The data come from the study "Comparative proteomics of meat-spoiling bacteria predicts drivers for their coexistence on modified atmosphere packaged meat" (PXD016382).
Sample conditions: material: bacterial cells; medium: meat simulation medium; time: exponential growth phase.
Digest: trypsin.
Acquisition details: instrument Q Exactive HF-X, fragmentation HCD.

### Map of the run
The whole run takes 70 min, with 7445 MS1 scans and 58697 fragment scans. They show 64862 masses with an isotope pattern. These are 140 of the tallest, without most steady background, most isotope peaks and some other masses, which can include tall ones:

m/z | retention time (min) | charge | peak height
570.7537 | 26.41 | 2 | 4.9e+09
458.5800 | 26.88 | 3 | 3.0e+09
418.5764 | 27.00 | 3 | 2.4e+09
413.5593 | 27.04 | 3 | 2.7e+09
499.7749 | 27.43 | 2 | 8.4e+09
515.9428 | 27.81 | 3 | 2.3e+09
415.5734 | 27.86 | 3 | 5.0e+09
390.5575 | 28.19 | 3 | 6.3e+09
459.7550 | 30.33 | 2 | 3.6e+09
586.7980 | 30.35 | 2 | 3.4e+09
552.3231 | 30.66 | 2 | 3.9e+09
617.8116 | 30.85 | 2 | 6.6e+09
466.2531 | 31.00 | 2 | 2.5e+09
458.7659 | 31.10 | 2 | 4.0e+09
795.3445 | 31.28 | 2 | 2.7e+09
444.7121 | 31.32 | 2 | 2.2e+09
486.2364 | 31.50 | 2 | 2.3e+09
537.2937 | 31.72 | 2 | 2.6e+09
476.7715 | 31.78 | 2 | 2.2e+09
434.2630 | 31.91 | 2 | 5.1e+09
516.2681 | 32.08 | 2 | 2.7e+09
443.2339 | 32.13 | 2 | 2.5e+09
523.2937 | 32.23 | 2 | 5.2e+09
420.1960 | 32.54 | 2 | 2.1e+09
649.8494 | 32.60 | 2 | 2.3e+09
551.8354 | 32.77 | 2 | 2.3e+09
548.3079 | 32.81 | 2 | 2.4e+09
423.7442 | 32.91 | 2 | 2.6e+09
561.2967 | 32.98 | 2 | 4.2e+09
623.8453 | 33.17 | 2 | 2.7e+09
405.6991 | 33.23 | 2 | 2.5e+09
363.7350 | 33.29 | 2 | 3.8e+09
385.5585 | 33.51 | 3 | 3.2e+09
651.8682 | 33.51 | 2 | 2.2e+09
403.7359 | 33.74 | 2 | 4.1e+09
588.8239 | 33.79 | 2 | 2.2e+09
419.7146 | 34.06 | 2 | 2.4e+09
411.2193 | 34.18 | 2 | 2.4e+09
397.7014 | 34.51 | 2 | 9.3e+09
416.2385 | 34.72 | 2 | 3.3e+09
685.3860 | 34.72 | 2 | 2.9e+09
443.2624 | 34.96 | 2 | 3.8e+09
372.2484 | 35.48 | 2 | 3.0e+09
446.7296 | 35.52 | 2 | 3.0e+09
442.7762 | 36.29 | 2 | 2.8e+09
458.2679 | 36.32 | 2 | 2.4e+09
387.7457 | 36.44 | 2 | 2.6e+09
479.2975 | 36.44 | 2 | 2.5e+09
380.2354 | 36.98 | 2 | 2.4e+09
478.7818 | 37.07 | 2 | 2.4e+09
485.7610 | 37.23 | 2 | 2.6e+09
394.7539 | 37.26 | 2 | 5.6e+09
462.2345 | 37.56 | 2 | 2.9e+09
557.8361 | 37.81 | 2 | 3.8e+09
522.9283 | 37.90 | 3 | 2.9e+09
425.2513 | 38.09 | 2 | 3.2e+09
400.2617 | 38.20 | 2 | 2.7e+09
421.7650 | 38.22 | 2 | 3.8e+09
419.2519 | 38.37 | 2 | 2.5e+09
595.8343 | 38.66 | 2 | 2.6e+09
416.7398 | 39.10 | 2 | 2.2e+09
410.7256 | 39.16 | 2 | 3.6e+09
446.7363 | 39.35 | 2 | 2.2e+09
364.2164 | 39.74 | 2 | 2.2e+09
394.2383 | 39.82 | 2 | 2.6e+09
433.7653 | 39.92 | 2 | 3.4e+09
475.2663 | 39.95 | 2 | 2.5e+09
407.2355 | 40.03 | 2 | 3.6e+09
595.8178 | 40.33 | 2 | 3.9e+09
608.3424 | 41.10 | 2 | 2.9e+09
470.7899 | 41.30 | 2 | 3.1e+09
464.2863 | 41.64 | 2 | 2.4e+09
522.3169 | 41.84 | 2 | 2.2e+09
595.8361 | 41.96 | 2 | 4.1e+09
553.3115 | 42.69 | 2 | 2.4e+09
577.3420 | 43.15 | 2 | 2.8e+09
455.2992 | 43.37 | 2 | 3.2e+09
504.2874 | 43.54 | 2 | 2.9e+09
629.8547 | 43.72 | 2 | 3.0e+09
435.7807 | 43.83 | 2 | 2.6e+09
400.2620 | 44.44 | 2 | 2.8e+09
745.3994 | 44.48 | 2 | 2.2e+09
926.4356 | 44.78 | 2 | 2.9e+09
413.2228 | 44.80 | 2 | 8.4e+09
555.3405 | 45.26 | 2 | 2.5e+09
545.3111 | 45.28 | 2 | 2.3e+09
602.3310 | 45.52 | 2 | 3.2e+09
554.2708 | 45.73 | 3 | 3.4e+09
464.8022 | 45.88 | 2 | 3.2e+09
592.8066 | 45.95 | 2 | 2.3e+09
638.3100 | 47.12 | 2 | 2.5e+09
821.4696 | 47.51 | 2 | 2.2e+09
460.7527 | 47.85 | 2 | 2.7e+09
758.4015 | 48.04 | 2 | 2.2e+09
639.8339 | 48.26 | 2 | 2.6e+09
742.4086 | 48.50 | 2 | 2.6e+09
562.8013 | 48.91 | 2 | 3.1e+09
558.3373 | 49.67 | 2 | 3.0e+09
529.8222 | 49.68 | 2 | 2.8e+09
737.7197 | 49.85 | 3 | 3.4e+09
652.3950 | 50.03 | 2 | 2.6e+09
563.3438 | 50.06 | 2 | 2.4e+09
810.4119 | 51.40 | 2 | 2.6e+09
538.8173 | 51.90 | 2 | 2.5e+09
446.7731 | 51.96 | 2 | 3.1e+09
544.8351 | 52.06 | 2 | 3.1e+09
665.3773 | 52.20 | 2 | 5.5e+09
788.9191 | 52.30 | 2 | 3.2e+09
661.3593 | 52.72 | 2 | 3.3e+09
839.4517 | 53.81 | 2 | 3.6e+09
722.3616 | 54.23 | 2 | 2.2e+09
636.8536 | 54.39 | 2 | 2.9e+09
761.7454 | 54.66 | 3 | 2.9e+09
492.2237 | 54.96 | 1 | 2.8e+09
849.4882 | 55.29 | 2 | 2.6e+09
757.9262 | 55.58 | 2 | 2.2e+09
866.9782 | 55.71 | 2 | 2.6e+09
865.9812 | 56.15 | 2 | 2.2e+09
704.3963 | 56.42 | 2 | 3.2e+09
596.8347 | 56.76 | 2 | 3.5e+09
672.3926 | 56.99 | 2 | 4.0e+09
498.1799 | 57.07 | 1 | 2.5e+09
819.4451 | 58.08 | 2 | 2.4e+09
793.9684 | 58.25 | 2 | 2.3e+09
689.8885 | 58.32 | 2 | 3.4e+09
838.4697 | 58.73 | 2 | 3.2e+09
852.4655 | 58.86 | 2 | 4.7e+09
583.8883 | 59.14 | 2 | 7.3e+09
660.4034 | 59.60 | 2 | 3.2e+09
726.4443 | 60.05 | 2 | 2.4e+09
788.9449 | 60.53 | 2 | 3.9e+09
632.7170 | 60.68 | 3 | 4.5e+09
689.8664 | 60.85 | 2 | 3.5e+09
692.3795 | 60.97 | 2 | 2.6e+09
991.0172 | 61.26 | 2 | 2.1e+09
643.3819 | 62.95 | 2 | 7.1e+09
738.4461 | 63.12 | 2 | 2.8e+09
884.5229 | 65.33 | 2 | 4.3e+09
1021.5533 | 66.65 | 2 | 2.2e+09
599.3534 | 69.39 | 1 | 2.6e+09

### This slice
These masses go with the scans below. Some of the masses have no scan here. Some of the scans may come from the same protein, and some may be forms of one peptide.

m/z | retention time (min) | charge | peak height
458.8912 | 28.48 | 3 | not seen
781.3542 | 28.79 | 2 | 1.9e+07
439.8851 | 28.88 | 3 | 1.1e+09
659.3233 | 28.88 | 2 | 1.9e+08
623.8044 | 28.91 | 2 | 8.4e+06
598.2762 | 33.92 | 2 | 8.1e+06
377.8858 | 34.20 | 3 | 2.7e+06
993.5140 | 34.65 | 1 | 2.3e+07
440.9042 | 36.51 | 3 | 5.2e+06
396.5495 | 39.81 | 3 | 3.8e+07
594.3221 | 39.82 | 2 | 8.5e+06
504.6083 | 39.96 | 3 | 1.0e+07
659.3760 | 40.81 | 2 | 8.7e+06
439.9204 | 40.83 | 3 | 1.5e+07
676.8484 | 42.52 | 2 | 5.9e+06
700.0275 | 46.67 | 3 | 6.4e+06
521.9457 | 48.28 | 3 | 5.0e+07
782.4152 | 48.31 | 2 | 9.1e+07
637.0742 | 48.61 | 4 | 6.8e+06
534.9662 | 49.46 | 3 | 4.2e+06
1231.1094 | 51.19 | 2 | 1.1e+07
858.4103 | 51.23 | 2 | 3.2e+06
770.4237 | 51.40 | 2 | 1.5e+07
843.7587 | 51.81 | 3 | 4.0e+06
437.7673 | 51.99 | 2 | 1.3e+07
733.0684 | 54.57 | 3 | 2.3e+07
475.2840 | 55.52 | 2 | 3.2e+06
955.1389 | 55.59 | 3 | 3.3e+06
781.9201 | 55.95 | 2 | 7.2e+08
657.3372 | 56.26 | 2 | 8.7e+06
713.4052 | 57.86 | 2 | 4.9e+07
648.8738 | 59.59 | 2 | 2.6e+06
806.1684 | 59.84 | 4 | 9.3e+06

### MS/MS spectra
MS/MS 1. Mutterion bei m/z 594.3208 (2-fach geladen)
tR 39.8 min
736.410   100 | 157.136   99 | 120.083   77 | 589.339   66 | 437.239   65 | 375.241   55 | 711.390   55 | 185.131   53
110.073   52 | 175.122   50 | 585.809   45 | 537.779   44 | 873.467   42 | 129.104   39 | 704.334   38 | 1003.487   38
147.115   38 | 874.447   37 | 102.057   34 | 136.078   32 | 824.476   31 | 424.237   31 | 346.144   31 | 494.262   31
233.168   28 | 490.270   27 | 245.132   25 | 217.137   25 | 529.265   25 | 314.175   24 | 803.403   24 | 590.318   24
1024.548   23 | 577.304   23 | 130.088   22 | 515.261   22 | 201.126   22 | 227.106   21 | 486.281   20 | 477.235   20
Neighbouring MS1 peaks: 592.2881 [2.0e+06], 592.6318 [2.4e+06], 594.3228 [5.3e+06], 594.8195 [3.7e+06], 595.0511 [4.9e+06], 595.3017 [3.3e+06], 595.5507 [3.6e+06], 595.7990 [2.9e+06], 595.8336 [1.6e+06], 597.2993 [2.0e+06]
Possible peptides:
- LSNHFVDSLR [0.99]
Protein: Thiol reductant ABC exporter subunit CydD (cydD, A0A1D2KGK7)
Annotated peaks: 110.073: imm H; 120.083: imm F; 175.122: y1; 201.126: b2; 375.241: y3; 437.239: y7 2+; 490.270: y4; 494.262: y8 2+; 529.265: y9-NH3 2+; 537.779: y9 2+; 585.809: precursor-NH3 2+; 589.339: y5; 736.410: y6; 873.467: y7

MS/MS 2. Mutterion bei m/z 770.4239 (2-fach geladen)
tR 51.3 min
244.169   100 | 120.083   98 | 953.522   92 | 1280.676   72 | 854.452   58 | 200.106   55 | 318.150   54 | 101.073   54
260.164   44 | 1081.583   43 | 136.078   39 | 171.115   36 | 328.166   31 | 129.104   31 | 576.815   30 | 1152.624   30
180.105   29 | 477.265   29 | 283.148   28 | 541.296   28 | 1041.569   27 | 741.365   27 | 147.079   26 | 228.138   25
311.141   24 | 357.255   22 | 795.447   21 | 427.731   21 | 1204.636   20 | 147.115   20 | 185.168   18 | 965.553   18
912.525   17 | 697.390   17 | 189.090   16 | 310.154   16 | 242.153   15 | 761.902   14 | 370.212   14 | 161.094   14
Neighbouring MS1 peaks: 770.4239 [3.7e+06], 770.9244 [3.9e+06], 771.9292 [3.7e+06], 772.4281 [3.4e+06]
Possible peptides:
- KGTYYQLVQAQLGA [0.99]
Protein: Thiol reductant ABC exporter subunit CydD (cydD, A0A1D2KGK7)
Annotated peaks: 101.073: imm Q; 136.078: imm Y; 147.079: y2; 171.115: LG internal; 200.106: QA internal; 228.138: VQ internal; 242.153: y3-H2O; 260.164: y3; 328.166: QAQ internal; 370.212: y4-H2O; 427.731: b7 2+; 477.265: b8 2+; 541.296: b9 2+; 576.815: b10 2+; 697.390: b12 2+; 741.365: b6; 854.452: b7; 953.522: b8; 1081.583: b9; 1152.624: b10; 1280.676: b11
Probable second peptide in the scan: STFYENDLNVIPK, charge 2, m/z 770.40; its peaks: 147.115: y1; 189.090: b2; 244.169: y2; 357.255: y3; 912.525: y8; 1041.569: y9; 1204.636: y10

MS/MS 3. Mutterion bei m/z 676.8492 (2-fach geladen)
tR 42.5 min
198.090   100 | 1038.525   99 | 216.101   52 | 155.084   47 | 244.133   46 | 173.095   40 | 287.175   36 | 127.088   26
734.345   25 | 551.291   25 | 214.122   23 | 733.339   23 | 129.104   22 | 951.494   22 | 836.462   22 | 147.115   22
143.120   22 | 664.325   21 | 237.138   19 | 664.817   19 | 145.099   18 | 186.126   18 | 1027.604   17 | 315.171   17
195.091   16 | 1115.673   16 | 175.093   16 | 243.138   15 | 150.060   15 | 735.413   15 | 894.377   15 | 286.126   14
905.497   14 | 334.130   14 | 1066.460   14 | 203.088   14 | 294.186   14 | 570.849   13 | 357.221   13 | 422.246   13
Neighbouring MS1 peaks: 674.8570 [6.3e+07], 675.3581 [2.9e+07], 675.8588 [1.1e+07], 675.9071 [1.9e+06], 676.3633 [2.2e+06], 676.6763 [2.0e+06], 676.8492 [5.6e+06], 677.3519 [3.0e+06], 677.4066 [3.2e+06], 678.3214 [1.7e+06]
Possible peptides:
- GSAVSDTAIEQFK [0.99]
Protein: Tagatose 1,6-diphosphate aldolase (lacD, A0A1D2LMW7)
Annotated peaks: 129.104: y1-H2O; 147.115: y1; 198.090: b3-H2O; 216.101: b3; 287.175: a4; 294.186: y2; 315.171: b4; 422.246: y3; 551.291: y4; 735.413: y6; 836.462: y7; 951.494: y8; 1038.525: y9

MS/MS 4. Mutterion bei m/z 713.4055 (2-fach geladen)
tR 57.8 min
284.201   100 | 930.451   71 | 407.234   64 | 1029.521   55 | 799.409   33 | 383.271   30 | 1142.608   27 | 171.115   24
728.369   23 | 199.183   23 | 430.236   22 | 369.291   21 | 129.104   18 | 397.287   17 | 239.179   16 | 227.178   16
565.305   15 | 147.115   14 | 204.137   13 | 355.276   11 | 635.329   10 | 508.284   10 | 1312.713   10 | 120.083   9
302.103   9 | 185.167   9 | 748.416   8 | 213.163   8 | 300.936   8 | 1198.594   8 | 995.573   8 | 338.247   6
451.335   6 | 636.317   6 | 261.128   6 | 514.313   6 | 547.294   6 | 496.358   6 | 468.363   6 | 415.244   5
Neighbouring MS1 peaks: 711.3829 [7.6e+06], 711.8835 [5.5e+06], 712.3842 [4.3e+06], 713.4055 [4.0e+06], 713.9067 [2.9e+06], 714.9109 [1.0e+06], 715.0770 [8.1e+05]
Possible peptides:
- IGLLVMAYGTPYK [0.99]
Protein: Coproporphyrin III ferrochelatase (hemH, A0A2X0R689)
Annotated peaks: 129.104: y1-H2O; 147.115: y1; 171.115: b2; 185.167: LV-CO internal; 199.183: LL-CO internal; 213.163: LV internal; 227.178: LL internal; 261.128: PY internal; 284.201: b3; 369.291: a4; 383.271: GLLV internal; 397.287: b4; 407.234: y3; 415.244: LVMA internal; 468.363: a5; 496.358: b5; 508.284: y4; 547.294: y5-H2O; 565.305: y5; 728.369: y6; 799.409: y7; 930.451: y8; 1029.521: y9; 1142.608: y10; 1312.713: y12

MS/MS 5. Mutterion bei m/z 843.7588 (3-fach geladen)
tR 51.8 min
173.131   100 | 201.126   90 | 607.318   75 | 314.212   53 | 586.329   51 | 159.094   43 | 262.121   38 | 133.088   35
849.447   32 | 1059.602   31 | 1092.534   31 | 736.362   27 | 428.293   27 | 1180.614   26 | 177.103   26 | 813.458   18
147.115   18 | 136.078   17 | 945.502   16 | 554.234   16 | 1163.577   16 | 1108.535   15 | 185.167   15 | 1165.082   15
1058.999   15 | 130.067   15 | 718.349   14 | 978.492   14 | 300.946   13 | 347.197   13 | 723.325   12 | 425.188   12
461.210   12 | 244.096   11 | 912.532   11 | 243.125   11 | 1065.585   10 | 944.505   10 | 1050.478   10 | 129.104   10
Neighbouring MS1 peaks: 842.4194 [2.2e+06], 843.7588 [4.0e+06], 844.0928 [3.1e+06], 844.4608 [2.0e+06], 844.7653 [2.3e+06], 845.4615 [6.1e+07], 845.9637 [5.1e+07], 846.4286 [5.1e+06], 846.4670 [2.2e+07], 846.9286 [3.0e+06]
Possible peptides:
- TVLVSGGGHSAVDWANEIEPYAEK [0.99]
Protein: Ferredoxin--NADP reductase (BTBSAS_10012, A0A1D2KSF8)
Annotated peaks: 129.104: y1-H2O; 136.078: imm Y; 147.115: y1; 159.094: imm W; 173.131: a2; 201.126: b2; 244.096: NE internal; 314.212: b3; 347.197: y3; 461.210: EPYA internal; 607.318: y5; 718.349: y6-H2O; 736.362: y6; 849.447: y7; 978.492: y8; 1050.478: y20-NH3 2+; 1058.999: y20 2+; 1065.585: b12; 1092.534: y9; 1108.535: y21 2+; 1163.577: y10; 1165.082: y22 2+; 1180.614: b13
Probable second peptide in the scan: GIEETVFVDQAAPAIK, charge 2, m/z 844.47; its peaks: 428.293: y4; 813.458: y8; 912.532: y9; 1059.602: y10

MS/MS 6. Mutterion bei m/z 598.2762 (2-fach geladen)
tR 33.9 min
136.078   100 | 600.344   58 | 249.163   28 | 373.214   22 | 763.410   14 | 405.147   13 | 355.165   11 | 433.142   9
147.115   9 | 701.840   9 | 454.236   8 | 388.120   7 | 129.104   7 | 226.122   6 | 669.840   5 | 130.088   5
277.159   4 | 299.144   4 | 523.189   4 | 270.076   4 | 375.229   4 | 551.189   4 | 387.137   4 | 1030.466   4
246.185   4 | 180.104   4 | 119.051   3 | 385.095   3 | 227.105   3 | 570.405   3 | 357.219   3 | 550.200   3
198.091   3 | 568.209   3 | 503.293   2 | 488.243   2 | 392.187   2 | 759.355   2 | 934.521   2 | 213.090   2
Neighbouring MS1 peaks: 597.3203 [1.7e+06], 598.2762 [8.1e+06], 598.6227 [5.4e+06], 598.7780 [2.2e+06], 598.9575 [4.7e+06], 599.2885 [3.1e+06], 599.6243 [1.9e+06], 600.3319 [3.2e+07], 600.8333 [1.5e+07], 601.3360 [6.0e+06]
Possible peptides:
- D(-18.01)GDYYPQEVK [0.45]
- DGD(-18.01)YYPQEVK [0.45]
The doubt is over which residue is modified.
Protein: Coproporphyrin III ferrochelatase (hemH, A0A2X0R689)
Annotated peaks (best match): 129.104: y1-H2O; 130.088: y1-NH3; 136.078: imm Y; 147.115: y1; 226.122: PQ internal; 246.185: y2; 270.076: b3; 355.165: PQE internal; 357.219: y3-H2O; 375.229: y3; 405.147: a4; 433.142: b4; 454.236: PQEV internal; 503.293: y4; 600.344: y5; 763.410: y6

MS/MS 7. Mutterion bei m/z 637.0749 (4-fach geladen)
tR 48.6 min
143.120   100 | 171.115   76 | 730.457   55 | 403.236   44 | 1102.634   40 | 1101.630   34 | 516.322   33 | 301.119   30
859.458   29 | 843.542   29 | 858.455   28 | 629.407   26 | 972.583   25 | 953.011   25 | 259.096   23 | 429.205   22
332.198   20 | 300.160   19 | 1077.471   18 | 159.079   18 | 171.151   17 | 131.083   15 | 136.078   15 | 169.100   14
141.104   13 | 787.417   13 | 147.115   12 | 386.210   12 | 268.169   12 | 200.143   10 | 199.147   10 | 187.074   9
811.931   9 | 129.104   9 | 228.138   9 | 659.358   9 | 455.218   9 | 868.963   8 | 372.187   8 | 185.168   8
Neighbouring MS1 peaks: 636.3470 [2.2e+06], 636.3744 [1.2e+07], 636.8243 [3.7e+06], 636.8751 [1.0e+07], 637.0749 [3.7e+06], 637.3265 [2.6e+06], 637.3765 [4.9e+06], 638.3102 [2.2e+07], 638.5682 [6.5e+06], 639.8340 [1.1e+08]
Possible peptides: none found

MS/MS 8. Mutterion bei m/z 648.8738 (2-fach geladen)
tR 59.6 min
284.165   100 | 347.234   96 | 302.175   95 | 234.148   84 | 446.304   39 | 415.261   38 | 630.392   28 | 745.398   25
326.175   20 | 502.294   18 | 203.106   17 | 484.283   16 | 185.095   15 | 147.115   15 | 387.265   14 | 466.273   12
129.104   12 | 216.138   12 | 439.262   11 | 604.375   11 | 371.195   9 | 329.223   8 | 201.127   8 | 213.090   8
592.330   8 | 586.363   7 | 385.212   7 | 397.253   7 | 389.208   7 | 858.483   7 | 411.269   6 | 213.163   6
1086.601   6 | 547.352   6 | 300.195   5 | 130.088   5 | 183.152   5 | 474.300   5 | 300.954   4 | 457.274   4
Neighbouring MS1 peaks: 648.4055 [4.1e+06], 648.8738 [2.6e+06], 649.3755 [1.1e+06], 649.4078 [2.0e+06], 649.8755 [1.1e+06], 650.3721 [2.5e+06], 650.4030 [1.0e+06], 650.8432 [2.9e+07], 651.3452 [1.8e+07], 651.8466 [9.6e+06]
Possible peptides:
- LPDLLPEWSVK [0.85]
Protein: Tagatose 1,6-diphosphate aldolase (lacD, A0A1D2LMW7)
Annotated peaks: 129.104: y1-H2O; 130.088: y1-NH3; 147.115: y1; 183.152: a2; 326.175: b3; 411.269: a4; 439.262: b4; 592.330: y10 2+; 745.398: y6; 858.483: y7; 1086.601: y9

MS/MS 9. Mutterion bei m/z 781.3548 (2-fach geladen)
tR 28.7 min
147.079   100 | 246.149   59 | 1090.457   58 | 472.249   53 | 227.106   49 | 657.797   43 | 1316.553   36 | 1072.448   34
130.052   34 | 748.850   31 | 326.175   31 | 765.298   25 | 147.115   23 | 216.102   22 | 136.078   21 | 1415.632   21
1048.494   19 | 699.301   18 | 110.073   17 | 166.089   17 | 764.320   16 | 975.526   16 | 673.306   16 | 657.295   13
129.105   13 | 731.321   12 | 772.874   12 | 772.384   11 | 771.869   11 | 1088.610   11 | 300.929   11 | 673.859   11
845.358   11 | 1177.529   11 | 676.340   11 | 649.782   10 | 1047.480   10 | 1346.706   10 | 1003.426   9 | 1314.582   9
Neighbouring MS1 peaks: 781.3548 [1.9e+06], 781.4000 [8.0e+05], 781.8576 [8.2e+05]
Possible peptides:
- AYATHEGDTGSPEVQ [0.90]
Protein: Small ribosomal subunit protein uS15 (rpsO, A0A1D2JQP6)
Annotated peaks: 110.073: imm H; 130.052: y1-NH3; 136.078: imm Y; 147.079: y1; 227.106: PE internal; 246.149: y2; 326.175: PEV internal; 472.249: y4; 649.782: b13-H2O 2+; 673.306: b6; 845.358: b8; 1003.426: b10; 1072.448: b11-H2O; 1090.457: b11; 1316.553: b13; 1415.632: b14

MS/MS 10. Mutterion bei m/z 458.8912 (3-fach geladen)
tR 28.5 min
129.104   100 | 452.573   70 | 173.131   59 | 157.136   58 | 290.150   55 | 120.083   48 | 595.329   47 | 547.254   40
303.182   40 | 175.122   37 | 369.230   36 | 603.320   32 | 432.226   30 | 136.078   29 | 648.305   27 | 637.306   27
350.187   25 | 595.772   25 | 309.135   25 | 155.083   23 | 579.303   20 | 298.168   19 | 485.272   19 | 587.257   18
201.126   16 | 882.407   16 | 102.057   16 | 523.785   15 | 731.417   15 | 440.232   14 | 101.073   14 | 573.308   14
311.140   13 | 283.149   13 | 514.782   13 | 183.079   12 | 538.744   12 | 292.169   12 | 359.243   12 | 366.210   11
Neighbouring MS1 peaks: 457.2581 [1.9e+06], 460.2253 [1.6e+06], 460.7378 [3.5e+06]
Possible peptides:
- ALNH(+57.02)SFTDEQR [0.90]
Protein: Coproporphyrin III ferrochelatase (hemH, A0A2X0R689)
Annotated peaks: 101.073: imm Q; 102.057: imm E; 120.083: imm F; 157.136: a2; 175.122: y1; 303.182: y2; 432.226: y3; 538.744: y8 2+; 547.254: y4; 587.257: y9-NH3 2+; 595.772: y9 2+; 648.305: y5; 882.407: y7

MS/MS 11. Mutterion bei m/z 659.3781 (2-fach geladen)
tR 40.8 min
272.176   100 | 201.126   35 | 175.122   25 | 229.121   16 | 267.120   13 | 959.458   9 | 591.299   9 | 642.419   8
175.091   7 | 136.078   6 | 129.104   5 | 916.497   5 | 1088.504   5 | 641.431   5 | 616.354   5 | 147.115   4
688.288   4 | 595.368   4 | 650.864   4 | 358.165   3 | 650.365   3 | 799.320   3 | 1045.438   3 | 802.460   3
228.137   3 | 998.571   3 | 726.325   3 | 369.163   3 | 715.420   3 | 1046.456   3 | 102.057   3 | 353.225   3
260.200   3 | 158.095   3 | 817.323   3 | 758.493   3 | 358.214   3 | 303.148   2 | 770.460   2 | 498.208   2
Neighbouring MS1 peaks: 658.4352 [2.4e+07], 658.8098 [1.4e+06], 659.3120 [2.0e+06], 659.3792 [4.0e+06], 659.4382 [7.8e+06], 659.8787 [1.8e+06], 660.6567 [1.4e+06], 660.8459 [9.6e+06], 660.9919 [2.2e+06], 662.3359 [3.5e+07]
Possible peptides:
- YRDIGGISPLAR [0.90]
Protein: Coproporphyrin III ferrochelatase (hemH, A0A2X0R689)
Annotated peaks: 136.078: imm Y; 158.095: y1-NH3; 175.122: y1; 303.148: b2-NH3; 650.365: precursor-H2O 2+; 650.864: precursor-NH3 2+; 770.460: y8; 998.571: y10

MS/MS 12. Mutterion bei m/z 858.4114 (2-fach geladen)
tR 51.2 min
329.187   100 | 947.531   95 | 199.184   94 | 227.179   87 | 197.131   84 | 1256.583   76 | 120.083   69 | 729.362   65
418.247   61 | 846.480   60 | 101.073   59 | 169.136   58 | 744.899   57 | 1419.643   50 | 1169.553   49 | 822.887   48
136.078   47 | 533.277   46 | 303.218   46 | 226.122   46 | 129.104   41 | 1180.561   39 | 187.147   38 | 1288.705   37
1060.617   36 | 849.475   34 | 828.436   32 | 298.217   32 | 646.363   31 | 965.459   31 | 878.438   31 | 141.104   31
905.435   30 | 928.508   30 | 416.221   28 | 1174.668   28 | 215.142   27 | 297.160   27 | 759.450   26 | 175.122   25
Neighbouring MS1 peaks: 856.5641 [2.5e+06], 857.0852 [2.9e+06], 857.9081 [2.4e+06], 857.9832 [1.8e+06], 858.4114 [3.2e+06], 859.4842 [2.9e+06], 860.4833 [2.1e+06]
Possible peptides:
- APQYSGFSTQSYHSR [0.90]
Protein: Coproporphyrin III ferrochelatase (hemH, A0A2X0R689)
Annotated peaks: 101.073: imm Q; 120.083: imm F; 136.078: imm Y; 141.104: a2; 175.122: y1; 297.160: b3; 822.887: y14 2+; 965.459: y8; 1169.553: y10; 1256.583: y11; 1419.643: y12

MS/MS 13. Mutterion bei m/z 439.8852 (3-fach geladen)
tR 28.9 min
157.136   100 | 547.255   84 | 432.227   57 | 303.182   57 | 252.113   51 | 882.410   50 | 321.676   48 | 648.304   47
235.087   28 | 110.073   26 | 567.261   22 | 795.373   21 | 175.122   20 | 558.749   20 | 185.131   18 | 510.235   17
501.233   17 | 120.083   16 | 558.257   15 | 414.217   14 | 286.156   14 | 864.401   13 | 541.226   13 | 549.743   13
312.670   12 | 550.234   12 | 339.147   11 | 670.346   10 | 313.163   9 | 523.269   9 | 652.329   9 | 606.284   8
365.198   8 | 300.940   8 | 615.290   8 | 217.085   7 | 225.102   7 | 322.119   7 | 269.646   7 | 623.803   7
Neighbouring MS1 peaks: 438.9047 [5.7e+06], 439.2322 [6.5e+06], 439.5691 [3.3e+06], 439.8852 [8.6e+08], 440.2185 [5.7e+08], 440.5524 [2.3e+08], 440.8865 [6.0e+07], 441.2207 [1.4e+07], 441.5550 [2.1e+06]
Relative to scan 10, the neutral mass is about 57.02 Da lighter. Shared peaks include scan 10's y1, y2, y3, y4, y5 and y7. Moved by the same mass, divided by the ion's charge: scan 10's y8 2+ to 510.235, y9 2+ to 567.261.
Possible peptides:
- ALNHSFTDEQR [0.99]
Protein: Coproporphyrin III ferrochelatase (hemH, A0A2X0R689)
Annotated peaks: 110.073: imm H; 120.083: imm F; 157.136: a2; 175.122: y1; 185.131: b2; 217.085: TD internal; 225.102: HS internal; 252.113: NH internal; 286.156: y2-NH3; 303.182: y2; 339.147: NHS internal; 365.198: LNH internal; 414.217: y3-H2O; 432.227: y3; 501.233: y8-H2O 2+; 510.235: y8 2+; 523.269: b5; 547.255: y4; 558.257: y9-H2O 2+; 558.749: y9-NH3 2+; 567.261: y9 2+; 615.290: y10-NH3 2+; 623.803: y10 2+; 648.304: y5; 652.329: b6-H2O; 670.346: b6; 795.373: y6; 864.401: y7-H2O; 882.410: y7

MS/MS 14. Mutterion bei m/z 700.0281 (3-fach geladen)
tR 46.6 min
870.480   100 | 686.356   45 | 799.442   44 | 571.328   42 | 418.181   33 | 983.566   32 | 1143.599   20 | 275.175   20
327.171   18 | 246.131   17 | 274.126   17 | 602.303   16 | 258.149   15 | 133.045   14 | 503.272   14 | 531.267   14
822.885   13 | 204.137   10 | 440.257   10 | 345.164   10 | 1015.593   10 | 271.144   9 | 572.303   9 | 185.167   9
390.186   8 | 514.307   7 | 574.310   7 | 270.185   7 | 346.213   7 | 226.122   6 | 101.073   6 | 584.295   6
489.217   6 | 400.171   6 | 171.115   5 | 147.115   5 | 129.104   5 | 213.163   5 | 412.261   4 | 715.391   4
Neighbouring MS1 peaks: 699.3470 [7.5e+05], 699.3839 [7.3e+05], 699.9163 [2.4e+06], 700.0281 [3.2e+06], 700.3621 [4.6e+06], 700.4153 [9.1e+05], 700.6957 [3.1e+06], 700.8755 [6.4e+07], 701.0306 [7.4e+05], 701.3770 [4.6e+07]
Possible peptides: unassigned

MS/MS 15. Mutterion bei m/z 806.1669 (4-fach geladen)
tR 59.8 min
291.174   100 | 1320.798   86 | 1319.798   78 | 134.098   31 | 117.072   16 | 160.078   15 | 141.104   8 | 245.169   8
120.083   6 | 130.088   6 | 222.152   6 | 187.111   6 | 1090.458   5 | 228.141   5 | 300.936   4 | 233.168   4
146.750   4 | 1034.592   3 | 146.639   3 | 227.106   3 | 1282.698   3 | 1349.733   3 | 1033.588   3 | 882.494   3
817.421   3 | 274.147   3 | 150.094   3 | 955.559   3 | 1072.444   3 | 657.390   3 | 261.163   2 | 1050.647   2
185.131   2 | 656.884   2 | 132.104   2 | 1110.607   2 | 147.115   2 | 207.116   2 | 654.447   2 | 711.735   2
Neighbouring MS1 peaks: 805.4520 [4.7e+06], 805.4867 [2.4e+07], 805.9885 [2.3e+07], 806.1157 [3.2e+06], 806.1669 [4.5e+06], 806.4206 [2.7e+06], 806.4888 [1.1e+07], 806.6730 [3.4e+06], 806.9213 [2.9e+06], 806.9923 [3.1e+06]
Possible peptides:
- AYATHEGDTGSPEVQIAVLTADINSLNGHLK [0.60]
Protein: Small ribosomal subunit protein uS15 (rpsO, A0A1D2JQP6), if the peptide is right
Annotated peaks: 130.088: y1-NH3; 147.115: y1; 207.116: a2; 882.494: y8; 1072.444: b11-H2O; 1090.458: b11; 1110.607: y10; 1282.698: y12

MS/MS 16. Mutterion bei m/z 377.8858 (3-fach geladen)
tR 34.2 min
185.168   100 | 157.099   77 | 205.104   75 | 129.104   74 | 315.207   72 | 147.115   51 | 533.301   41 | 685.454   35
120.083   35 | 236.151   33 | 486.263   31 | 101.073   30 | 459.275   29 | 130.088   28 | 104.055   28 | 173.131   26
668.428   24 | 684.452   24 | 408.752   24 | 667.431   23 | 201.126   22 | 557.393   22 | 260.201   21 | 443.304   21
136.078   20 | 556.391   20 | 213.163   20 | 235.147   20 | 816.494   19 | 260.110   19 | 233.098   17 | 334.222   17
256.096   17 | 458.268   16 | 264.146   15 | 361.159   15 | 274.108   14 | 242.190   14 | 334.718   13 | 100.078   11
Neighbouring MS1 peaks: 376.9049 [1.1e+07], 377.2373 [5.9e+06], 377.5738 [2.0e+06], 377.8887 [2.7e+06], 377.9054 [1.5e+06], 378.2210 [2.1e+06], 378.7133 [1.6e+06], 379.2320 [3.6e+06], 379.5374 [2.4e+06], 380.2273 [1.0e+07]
Possible peptides:
- KIDEIGSEIK [0.99]
Protein: Coproporphyrin III ferrochelatase (hemH, A0A2X0R689)
Annotated peaks: 129.104: y1-H2O; 130.088: y1-NH3; 147.115: y1; 242.190: b2; 260.201: y2; 458.268: y4-H2O; 486.263: b4; 533.301: y5
Probable second peptide in the scan: IVTMQIKPAK, charge 3, m/z 376.90; its peaks: 213.163: b2; 315.207: y3; 443.304: y4; 556.391: y5; 684.452: y6

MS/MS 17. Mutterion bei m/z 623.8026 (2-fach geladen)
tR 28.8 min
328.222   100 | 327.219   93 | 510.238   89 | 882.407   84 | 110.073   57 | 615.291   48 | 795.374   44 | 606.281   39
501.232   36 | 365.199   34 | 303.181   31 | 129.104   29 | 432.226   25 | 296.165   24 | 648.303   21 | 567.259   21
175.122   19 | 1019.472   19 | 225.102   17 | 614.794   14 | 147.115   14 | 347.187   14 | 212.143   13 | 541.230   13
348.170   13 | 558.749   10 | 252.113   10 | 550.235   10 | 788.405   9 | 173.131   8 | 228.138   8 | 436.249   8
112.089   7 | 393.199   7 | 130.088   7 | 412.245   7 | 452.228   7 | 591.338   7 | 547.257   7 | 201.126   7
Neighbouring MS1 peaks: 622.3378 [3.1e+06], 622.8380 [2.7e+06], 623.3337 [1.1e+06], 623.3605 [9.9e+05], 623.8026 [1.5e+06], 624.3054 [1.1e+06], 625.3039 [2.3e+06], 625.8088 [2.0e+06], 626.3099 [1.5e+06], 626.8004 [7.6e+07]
Against scan 13, the neutral mass is about 71.04 Da lighter. The two peak together, so the shorter may have broken off the longer in the ion source. Recurring here: that scan's y2, y3, y4, y5, y6, y7, y8 2+ and y9 2+. Moved by the same mass: scan 13's b5 to 452.228 (b4 here).
Possible peptides:
- LNHSFTDEQR [0.99]
Protein: Coproporphyrin III ferrochelatase (hemH, A0A2X0R689)
Annotated peaks: 110.073: imm H; 112.089: imm R-NH3; 175.122: y1; 225.102: HS internal; 228.138: b2; 252.113: NH internal; 303.181: y2; 347.187: b3-H2O; 348.170: b3-NH3; 365.199: b3; 432.226: y3; 452.228: b4; 501.232: y8-H2O 2+; 510.238: y8 2+; 547.257: y4; 558.749: y9-NH3 2+; 567.259: y9 2+; 614.794: precursor-H2O 2+; 615.291: precursor-NH3 2+; 648.303: y5; 795.374: y6; 882.407: y7; 1019.472: y8

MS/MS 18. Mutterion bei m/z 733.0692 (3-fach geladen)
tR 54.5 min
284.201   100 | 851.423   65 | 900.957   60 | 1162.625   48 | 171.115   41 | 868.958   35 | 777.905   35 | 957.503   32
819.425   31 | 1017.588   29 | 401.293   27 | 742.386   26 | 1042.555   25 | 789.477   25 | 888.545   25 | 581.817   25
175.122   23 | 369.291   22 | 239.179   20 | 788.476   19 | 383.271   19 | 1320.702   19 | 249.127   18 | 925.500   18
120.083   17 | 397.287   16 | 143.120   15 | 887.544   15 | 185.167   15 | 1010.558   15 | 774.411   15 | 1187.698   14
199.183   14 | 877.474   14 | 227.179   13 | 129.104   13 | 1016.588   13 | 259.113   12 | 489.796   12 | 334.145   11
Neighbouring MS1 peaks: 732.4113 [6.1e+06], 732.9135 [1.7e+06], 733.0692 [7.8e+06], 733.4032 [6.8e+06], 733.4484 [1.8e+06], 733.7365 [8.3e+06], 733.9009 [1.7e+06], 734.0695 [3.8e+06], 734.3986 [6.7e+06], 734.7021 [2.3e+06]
Relative to scan 4, the neutral mass is about 771.39 Da heavier. The peaks in common include scan 4's b2, b3 and b4.
Possible peptides:
- IGLLVM(+15.99)AYGTPYKEEDILR [0.99]
Protein: Coproporphyrin III ferrochelatase (hemH, A0A2X0R689)
Annotated peaks: 143.120: a2; 171.115: b2; 175.122: y1; 199.183: LL-CO internal; 227.179: LL internal; 284.201: b3; 369.291: a4; 383.271: GLLV internal; 397.287: b4; 401.293: y3; 581.817: y9 2+; 742.386: y12 2+; 774.411: y6; 777.905: y13 2+; 819.425: y14-CH4SO 2+; 851.423: y14 2+; 868.958: y15-CH4SO 2+; 900.957: y15 2+; 925.500: y16-CH4SO 2+; 957.503: y16 2+; 1010.558: y18-CH4SO 2+; 1042.555: y18 2+; 1162.625: y9; 1320.702: y11
Probable second peptide in the scan: EFGLEVNSVVITR, charge 2, m/z 731.91; its peaks: 334.145: b3; 788.476: y7; 887.544: y8; 1016.588: y9

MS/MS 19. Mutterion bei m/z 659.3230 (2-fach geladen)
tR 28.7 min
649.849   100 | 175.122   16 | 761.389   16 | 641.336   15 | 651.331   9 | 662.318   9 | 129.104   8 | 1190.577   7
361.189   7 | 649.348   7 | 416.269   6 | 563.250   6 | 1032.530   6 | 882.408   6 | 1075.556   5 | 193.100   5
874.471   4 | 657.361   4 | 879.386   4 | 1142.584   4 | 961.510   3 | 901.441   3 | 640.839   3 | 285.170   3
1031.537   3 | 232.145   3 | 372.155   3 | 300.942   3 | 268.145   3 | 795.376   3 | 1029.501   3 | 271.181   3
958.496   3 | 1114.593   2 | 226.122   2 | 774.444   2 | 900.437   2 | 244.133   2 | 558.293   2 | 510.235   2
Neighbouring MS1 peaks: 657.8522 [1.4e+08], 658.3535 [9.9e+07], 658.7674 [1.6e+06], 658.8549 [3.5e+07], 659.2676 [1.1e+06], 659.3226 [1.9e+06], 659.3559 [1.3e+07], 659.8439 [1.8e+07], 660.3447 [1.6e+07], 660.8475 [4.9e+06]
Same neutral mass as scan 13, in a different charge state and at about the same time. The peaks in common include that scan's y1, y6, y7 and y8 2+.
Possible peptides:
- ALNHSFTDEQR [0.90]
Protein: Coproporphyrin III ferrochelatase (hemH, A0A2X0R689)
Annotated peaks: 175.122: y1; 271.181: a3; 510.235: y8 2+; 563.250: b10-H2O 2+; 795.376: y6; 882.408: y7

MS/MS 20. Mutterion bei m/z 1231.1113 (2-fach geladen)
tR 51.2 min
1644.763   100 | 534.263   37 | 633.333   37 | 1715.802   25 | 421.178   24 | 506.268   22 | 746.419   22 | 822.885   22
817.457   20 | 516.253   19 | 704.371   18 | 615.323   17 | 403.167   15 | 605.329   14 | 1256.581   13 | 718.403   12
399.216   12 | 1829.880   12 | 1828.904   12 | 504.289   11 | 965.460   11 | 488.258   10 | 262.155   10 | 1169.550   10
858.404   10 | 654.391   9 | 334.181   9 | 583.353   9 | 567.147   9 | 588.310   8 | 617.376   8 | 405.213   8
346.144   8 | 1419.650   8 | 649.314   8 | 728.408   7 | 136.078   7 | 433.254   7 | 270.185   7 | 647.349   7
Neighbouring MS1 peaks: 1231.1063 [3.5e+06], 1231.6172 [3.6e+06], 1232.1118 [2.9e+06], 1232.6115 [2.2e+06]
Relative to scan 12, the neutral mass is about 745.40 Da heavier. Recurring here: scan 12's y8, y10, y11, y12 and y14 2+.
Possible peptides:
- EAYGIVLAPQYSGFSTQSYHSR [0.99]
Protein: Coproporphyrin III ferrochelatase (hemH, A0A2X0R689)
Annotated peaks: 136.078: imm Y; 262.155: y2; 270.185: GIV internal; 334.181: YGI internal; 346.144: b3-H2O; 399.216: y3; 403.167: b4-H2O; 421.178: b4; 433.254: YGIV internal; 506.268: a5; 516.253: b5-H2O; 534.263: b5; 615.323: b6-H2O; 633.333: b6; 649.314: y5; 728.408: b7-H2O; 746.419: b7; 817.457: b8; 822.885: y14 2+; 858.404: y15 2+; 965.460: y8; 1169.550: y10; 1256.581: y11; 1419.650: y12; 1644.763: y14; 1715.802: y15

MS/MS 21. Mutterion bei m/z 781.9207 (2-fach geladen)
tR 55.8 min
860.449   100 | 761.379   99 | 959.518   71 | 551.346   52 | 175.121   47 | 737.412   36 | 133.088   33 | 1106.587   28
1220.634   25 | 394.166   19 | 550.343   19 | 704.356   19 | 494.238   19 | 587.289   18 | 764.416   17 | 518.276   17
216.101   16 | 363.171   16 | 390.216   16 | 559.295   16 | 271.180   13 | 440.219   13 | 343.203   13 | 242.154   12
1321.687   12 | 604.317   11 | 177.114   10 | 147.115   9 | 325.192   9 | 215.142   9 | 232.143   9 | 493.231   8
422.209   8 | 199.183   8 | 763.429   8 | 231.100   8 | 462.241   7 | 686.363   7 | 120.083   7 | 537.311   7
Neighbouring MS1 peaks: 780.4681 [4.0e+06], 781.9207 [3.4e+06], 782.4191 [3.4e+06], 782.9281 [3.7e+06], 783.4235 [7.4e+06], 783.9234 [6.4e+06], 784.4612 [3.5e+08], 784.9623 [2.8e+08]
Possible peptides:
- AGITNFVVGWQSAGR [0.99]
Protein: Coproporphyrin III ferrochelatase (hemH, A0A2X0R689)
Annotated peaks: 120.083: imm F; 175.121: y1; 215.142: IT internal; 216.101: TN internal; 232.143: y2; 242.154: b3; 325.192: b4-H2O; 343.203: b4; 363.171: TNF internal; 390.216: y4; 440.219: b5-NH3; 462.241: TNFV internal; 518.276: y5; 587.289: b6-NH3; 604.317: b6; 686.363: b7-NH3; 704.356: y6; 761.379: y7; 860.449: y8; 959.518: y9; 1106.587: y10; 1220.634: y11; 1321.687: y12

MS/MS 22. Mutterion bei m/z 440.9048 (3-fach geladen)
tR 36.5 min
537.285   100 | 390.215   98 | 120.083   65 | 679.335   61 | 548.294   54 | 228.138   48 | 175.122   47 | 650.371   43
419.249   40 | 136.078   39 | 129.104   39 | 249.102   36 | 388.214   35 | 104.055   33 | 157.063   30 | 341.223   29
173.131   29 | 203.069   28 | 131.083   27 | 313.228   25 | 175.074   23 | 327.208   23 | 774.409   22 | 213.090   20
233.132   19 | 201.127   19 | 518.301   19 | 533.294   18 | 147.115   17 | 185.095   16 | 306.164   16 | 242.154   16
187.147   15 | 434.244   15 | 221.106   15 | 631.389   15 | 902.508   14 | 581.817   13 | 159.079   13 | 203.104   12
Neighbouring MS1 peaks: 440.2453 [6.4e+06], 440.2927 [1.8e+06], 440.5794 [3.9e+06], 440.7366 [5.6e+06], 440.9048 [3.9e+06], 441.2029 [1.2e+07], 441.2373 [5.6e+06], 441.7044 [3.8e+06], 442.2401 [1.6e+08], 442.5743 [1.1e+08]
Compared with scan 18, the neutral mass is about 876.49 Da lighter. The peaks in common include that scan's y1, y6 and y9 2+.
Possible peptides:
- GTPYKEEDILR [0.80]
Protein: Coproporphyrin III ferrochelatase (hemH, A0A2X0R689), if the peptide is right
Annotated peaks: 131.083: a2; 136.078: imm Y; 159.079: b2; 175.122: y1; 228.138: a3; 388.214: y9 3+; 533.294: y8 2+; 581.817: y9 2+; 774.409: y6; 902.508: y7

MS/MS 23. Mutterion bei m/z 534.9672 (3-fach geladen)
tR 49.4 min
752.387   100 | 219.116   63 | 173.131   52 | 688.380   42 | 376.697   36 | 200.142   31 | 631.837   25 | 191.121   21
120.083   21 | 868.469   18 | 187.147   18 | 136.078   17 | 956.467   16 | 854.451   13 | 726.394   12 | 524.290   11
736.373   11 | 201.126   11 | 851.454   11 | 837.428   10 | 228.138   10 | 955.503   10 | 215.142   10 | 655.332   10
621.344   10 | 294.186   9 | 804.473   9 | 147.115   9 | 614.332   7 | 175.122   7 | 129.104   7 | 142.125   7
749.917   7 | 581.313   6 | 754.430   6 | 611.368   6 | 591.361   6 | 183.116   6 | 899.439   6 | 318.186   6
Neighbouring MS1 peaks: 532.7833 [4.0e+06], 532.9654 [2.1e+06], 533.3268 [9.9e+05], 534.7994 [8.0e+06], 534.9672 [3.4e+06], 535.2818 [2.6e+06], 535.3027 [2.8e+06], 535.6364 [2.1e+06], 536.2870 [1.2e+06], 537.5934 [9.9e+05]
Possible peptides:
- NLLTYLRN(+0.98)NEVPR [0.75]
- NLLTYLRNN(+0.98)EVPR [0.05]
The doubt is over which residue is modified.
Protein: Small ribosomal subunit protein uS15 (rpsO, A0A1D2JQP6), if the peptide is right
Annotated peaks (best match): 136.078: imm Y; 175.122: y1; 200.142: a2; 228.138: b2; 581.313: y9 2+; 614.332: y5; 631.837: y10 2+; 688.380: y11 2+

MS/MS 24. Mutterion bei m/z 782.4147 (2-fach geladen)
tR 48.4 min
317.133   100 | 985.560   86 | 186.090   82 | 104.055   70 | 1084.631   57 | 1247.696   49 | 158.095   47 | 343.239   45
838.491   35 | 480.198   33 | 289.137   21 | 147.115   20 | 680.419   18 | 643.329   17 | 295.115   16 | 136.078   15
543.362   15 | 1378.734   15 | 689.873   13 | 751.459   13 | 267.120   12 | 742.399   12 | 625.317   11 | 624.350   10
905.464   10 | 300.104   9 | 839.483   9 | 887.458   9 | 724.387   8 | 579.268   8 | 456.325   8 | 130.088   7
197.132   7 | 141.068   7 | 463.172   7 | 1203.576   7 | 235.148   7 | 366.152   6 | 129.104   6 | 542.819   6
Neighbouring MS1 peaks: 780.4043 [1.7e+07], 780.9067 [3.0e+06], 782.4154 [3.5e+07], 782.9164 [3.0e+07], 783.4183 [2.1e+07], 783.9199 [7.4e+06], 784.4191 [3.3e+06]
Possible peptides:
- NAMYVFSAHSLPVK [0.99]
Protein: Coproporphyrin III ferrochelatase (hemH, A0A2X0R689)
Annotated peaks: 104.055: imm M; 129.104: y1-H2O; 130.088: y1-NH3; 136.078: imm Y; 147.115: y1; 158.095: a2; 186.090: b2; 197.132: PV internal; 267.120: MY-CO internal; 289.137: a3; 295.115: MY internal; 300.104: b3-NH3; 317.133: b3; 343.239: y3; 366.152: AMY internal; 456.325: y4; 463.172: b4-NH3; 480.198: b4; 542.819: y10 2+; 543.362: y5; 579.268: b5; 624.350: y11 2+; 680.419: y6; 689.873: y12 2+; 751.459: y7; 838.491: y8; 985.560: y9; 1084.631: y10; 1203.576: b11-H2O; 1247.696: y11; 1378.734: y12

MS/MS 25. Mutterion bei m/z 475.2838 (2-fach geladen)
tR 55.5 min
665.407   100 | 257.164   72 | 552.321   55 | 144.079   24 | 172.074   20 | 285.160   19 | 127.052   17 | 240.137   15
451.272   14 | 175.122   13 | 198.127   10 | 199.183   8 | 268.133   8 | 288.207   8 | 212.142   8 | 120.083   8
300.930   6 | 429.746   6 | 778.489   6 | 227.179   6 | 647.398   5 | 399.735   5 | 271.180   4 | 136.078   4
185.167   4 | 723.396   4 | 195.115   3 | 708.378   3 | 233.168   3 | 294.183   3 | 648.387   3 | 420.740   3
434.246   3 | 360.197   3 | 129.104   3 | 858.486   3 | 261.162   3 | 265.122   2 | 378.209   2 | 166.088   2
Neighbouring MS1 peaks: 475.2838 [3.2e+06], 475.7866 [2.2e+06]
Possible peptides:
- (+57.02)-NLLTYLR [0.85]
Protein: Small ribosomal subunit protein uS15 (rpsO, A0A1D2JQP6)
Annotated peaks: 136.078: imm Y; 144.079: a1; 172.074: b1; 175.122: y1; 199.183: LL-CO internal; 227.179: LL internal; 257.164: a2; 265.122: TY internal; 268.133: b2-NH3; 271.180: y2-NH3; 285.160: b2; 288.207: y2; 360.197: LTY-H2O internal; 378.209: LTY internal; 434.246: y3-NH3; 451.272: y3; 552.321: y4; 647.398: y5-H2O; 648.387: y5-NH3; 665.407: y5; 778.489: y6

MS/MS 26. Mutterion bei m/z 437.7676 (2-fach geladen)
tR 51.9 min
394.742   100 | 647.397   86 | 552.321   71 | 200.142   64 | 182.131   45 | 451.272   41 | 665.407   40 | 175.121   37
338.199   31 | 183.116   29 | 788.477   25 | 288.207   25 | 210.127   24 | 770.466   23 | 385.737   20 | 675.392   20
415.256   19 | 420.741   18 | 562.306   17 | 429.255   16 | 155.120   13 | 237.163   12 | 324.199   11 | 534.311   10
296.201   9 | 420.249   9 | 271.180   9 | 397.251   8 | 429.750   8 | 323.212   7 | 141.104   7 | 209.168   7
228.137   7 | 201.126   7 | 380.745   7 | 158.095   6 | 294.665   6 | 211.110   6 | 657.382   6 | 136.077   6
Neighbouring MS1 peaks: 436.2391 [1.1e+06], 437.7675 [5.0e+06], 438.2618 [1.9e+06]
Possible peptides: unknown

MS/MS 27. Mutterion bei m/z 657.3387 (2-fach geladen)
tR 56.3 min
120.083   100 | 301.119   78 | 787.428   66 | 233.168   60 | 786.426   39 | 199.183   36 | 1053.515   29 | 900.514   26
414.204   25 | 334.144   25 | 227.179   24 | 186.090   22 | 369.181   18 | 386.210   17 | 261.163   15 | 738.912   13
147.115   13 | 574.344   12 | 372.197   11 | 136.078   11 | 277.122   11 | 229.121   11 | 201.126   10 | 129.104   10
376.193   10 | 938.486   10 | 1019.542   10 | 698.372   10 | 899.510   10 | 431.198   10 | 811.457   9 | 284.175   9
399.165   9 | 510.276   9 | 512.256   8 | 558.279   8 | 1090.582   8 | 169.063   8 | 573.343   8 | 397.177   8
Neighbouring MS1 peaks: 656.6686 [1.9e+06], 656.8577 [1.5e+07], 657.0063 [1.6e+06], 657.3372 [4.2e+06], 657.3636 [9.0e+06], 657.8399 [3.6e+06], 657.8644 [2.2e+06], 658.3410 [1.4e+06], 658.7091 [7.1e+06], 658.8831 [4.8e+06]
Possible peptides:
- FLDFW(+31.99)ANQIK [0.40]
Protein: Coproporphyrin III ferrochelatase (hemH, A0A2X0R689), if the peptide is right
Annotated peaks: 120.083: imm F; 129.104: y1-H2O; 147.115: y1; 233.168: a2; 261.163: b2; 376.193: b3; 573.343: y5; 938.486: y7; 1053.515: y8

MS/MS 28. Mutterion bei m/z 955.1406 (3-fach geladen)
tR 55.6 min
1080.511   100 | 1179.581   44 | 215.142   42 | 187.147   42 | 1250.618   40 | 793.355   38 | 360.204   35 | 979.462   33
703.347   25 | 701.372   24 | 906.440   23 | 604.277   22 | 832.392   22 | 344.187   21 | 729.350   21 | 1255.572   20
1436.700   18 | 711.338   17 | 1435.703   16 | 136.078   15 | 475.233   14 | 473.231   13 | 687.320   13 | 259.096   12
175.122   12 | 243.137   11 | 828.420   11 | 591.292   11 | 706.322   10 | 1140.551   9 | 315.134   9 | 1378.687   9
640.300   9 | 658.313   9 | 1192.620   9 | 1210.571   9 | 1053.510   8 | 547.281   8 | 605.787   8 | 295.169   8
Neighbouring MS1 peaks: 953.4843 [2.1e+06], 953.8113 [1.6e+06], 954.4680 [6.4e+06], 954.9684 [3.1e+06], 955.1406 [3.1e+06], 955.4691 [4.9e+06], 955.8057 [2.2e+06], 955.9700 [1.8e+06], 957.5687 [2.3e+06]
Possible peptides:
- LATNKVEC(+57.02)LYNTTVDSFISDQSNSR as its M+1 isotope [0.85]
Protein: Ferredoxin--NADP reductase (BTBSAS_10012, A0A1D2KSF8)
Annotated peaks: 136.078: imm Y; 175.122: y1; 591.292: y5; 706.322: y6; 793.355: y7; 906.440: y8; 1053.510: y9; 1140.551: y10; 1192.620: b10; 1255.572: y11

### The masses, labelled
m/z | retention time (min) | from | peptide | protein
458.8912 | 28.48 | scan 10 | ALNH(+57.02)SFTDEQR | hemH
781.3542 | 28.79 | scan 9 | AYATHEGDTGSPEVQ | rpsO
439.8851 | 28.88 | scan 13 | ALNHSFTDEQR | hemH
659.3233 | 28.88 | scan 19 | ALNHSFTDEQR | hemH
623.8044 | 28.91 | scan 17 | LNHSFTDEQR | hemH
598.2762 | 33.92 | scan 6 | D(-18.01)GDYYPQEVK (site uncertain) | hemH
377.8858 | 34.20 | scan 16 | KIDEIGSEIK | hemH
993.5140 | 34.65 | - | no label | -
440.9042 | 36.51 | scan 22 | GTPYKEEDILR (uncertain) | hemH, if the peptide is right
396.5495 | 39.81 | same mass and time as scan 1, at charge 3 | LSNHFVDSLR | cydD
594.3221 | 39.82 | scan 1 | LSNHFVDSLR | cydD
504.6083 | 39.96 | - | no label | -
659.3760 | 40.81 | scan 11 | YRDIGGISPLAR | hemH
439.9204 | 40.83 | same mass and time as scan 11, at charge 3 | YRDIGGISPLAR | hemH
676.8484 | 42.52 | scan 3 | GSAVSDTAIEQFK | lacD
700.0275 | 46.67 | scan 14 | no label | -
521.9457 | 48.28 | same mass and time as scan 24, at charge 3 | NAMYVFSAHSLPVK | hemH
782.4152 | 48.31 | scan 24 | NAMYVFSAHSLPVK | hemH
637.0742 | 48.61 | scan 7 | no label | -
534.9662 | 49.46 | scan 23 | NLLTYLRN(+0.98)NEVPR (uncertain) | rpsO, if the peptide is right
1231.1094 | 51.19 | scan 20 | EAYGIVLAPQYSGFSTQSYHSR | hemH
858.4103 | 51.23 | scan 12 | APQYSGFSTQSYHSR | hemH
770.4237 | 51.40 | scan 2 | KGTYYQLVQAQLGA | cydD
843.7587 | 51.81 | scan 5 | TVLVSGGGHSAVDWANEIEPYAEK | Ferredoxin--NADP reductase (A0A1D2KSF8)
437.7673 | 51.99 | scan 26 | no label | -
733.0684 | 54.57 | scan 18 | IGLLVM(+15.99)AYGTPYKEEDILR | hemH
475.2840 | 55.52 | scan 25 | (+57.02)-NLLTYLR | rpsO
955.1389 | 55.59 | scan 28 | LATNKVEC(+57.02)LYNTTVDSFISDQSNSR as its M+1 isotope | Ferredoxin--NADP reductase (A0A1D2KSF8)
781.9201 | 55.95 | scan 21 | AGITNFVVGWQSAGR | hemH
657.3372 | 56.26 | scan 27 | FLDFW(+31.99)ANQIK (only a guess) | hemH, if the peptide is right
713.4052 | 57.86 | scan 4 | IGLLVMAYGTPYK | hemH
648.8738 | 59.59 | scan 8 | LPDLLPEWSVK | lacD
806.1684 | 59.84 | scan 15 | AYATHEGDTGSPEVQIAVLTADINSLNGHLK (uncertain) | rpsO, if the peptide is right

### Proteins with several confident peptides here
- Scans 1 and 2: 2 peptides of Thiol reductant ABC exporter subunit CydD (cydD, A0A1D2KGK7). These scans cover residues 191-200 and 557-570 of its 570 residues.
- Scans 3 and 8: 2 peptides of Tagatose 1,6-diphosphate aldolase (lacD, A0A1D2LMW7). These scans cover residues 37-49 and 100-110 of its 319 residues.
- Scans 4, 6, 10, 11, 12, 13, 16, 17, 18, 19, 20, 21 and 24: 11 peptides of Coproporphyrin III ferrochelatase (hemH, A0A2X0R689). These scans cover residues 4-22, 45-56, 105-126, 130-139, 162-172, 174-187, 191-200 and 210-224 of its 310 residues. Scans 22 and 27 may belong here too.
- Scans 5 and 28: 2 peptides of Ferredoxin--NADP reductase (BTBSAS_10012, A0A1D2KSF8). These scans cover residues 154-177 and 197-221 of its 344 residues.
- Scans 9 and 25: 2 peptides of Small ribosomal subunit protein uS15 (rpsO, A0A1D2JQP6). These scans cover residues 14-28 and 65-71 of its 89 residues. Scans 15 and 23 may belong here too.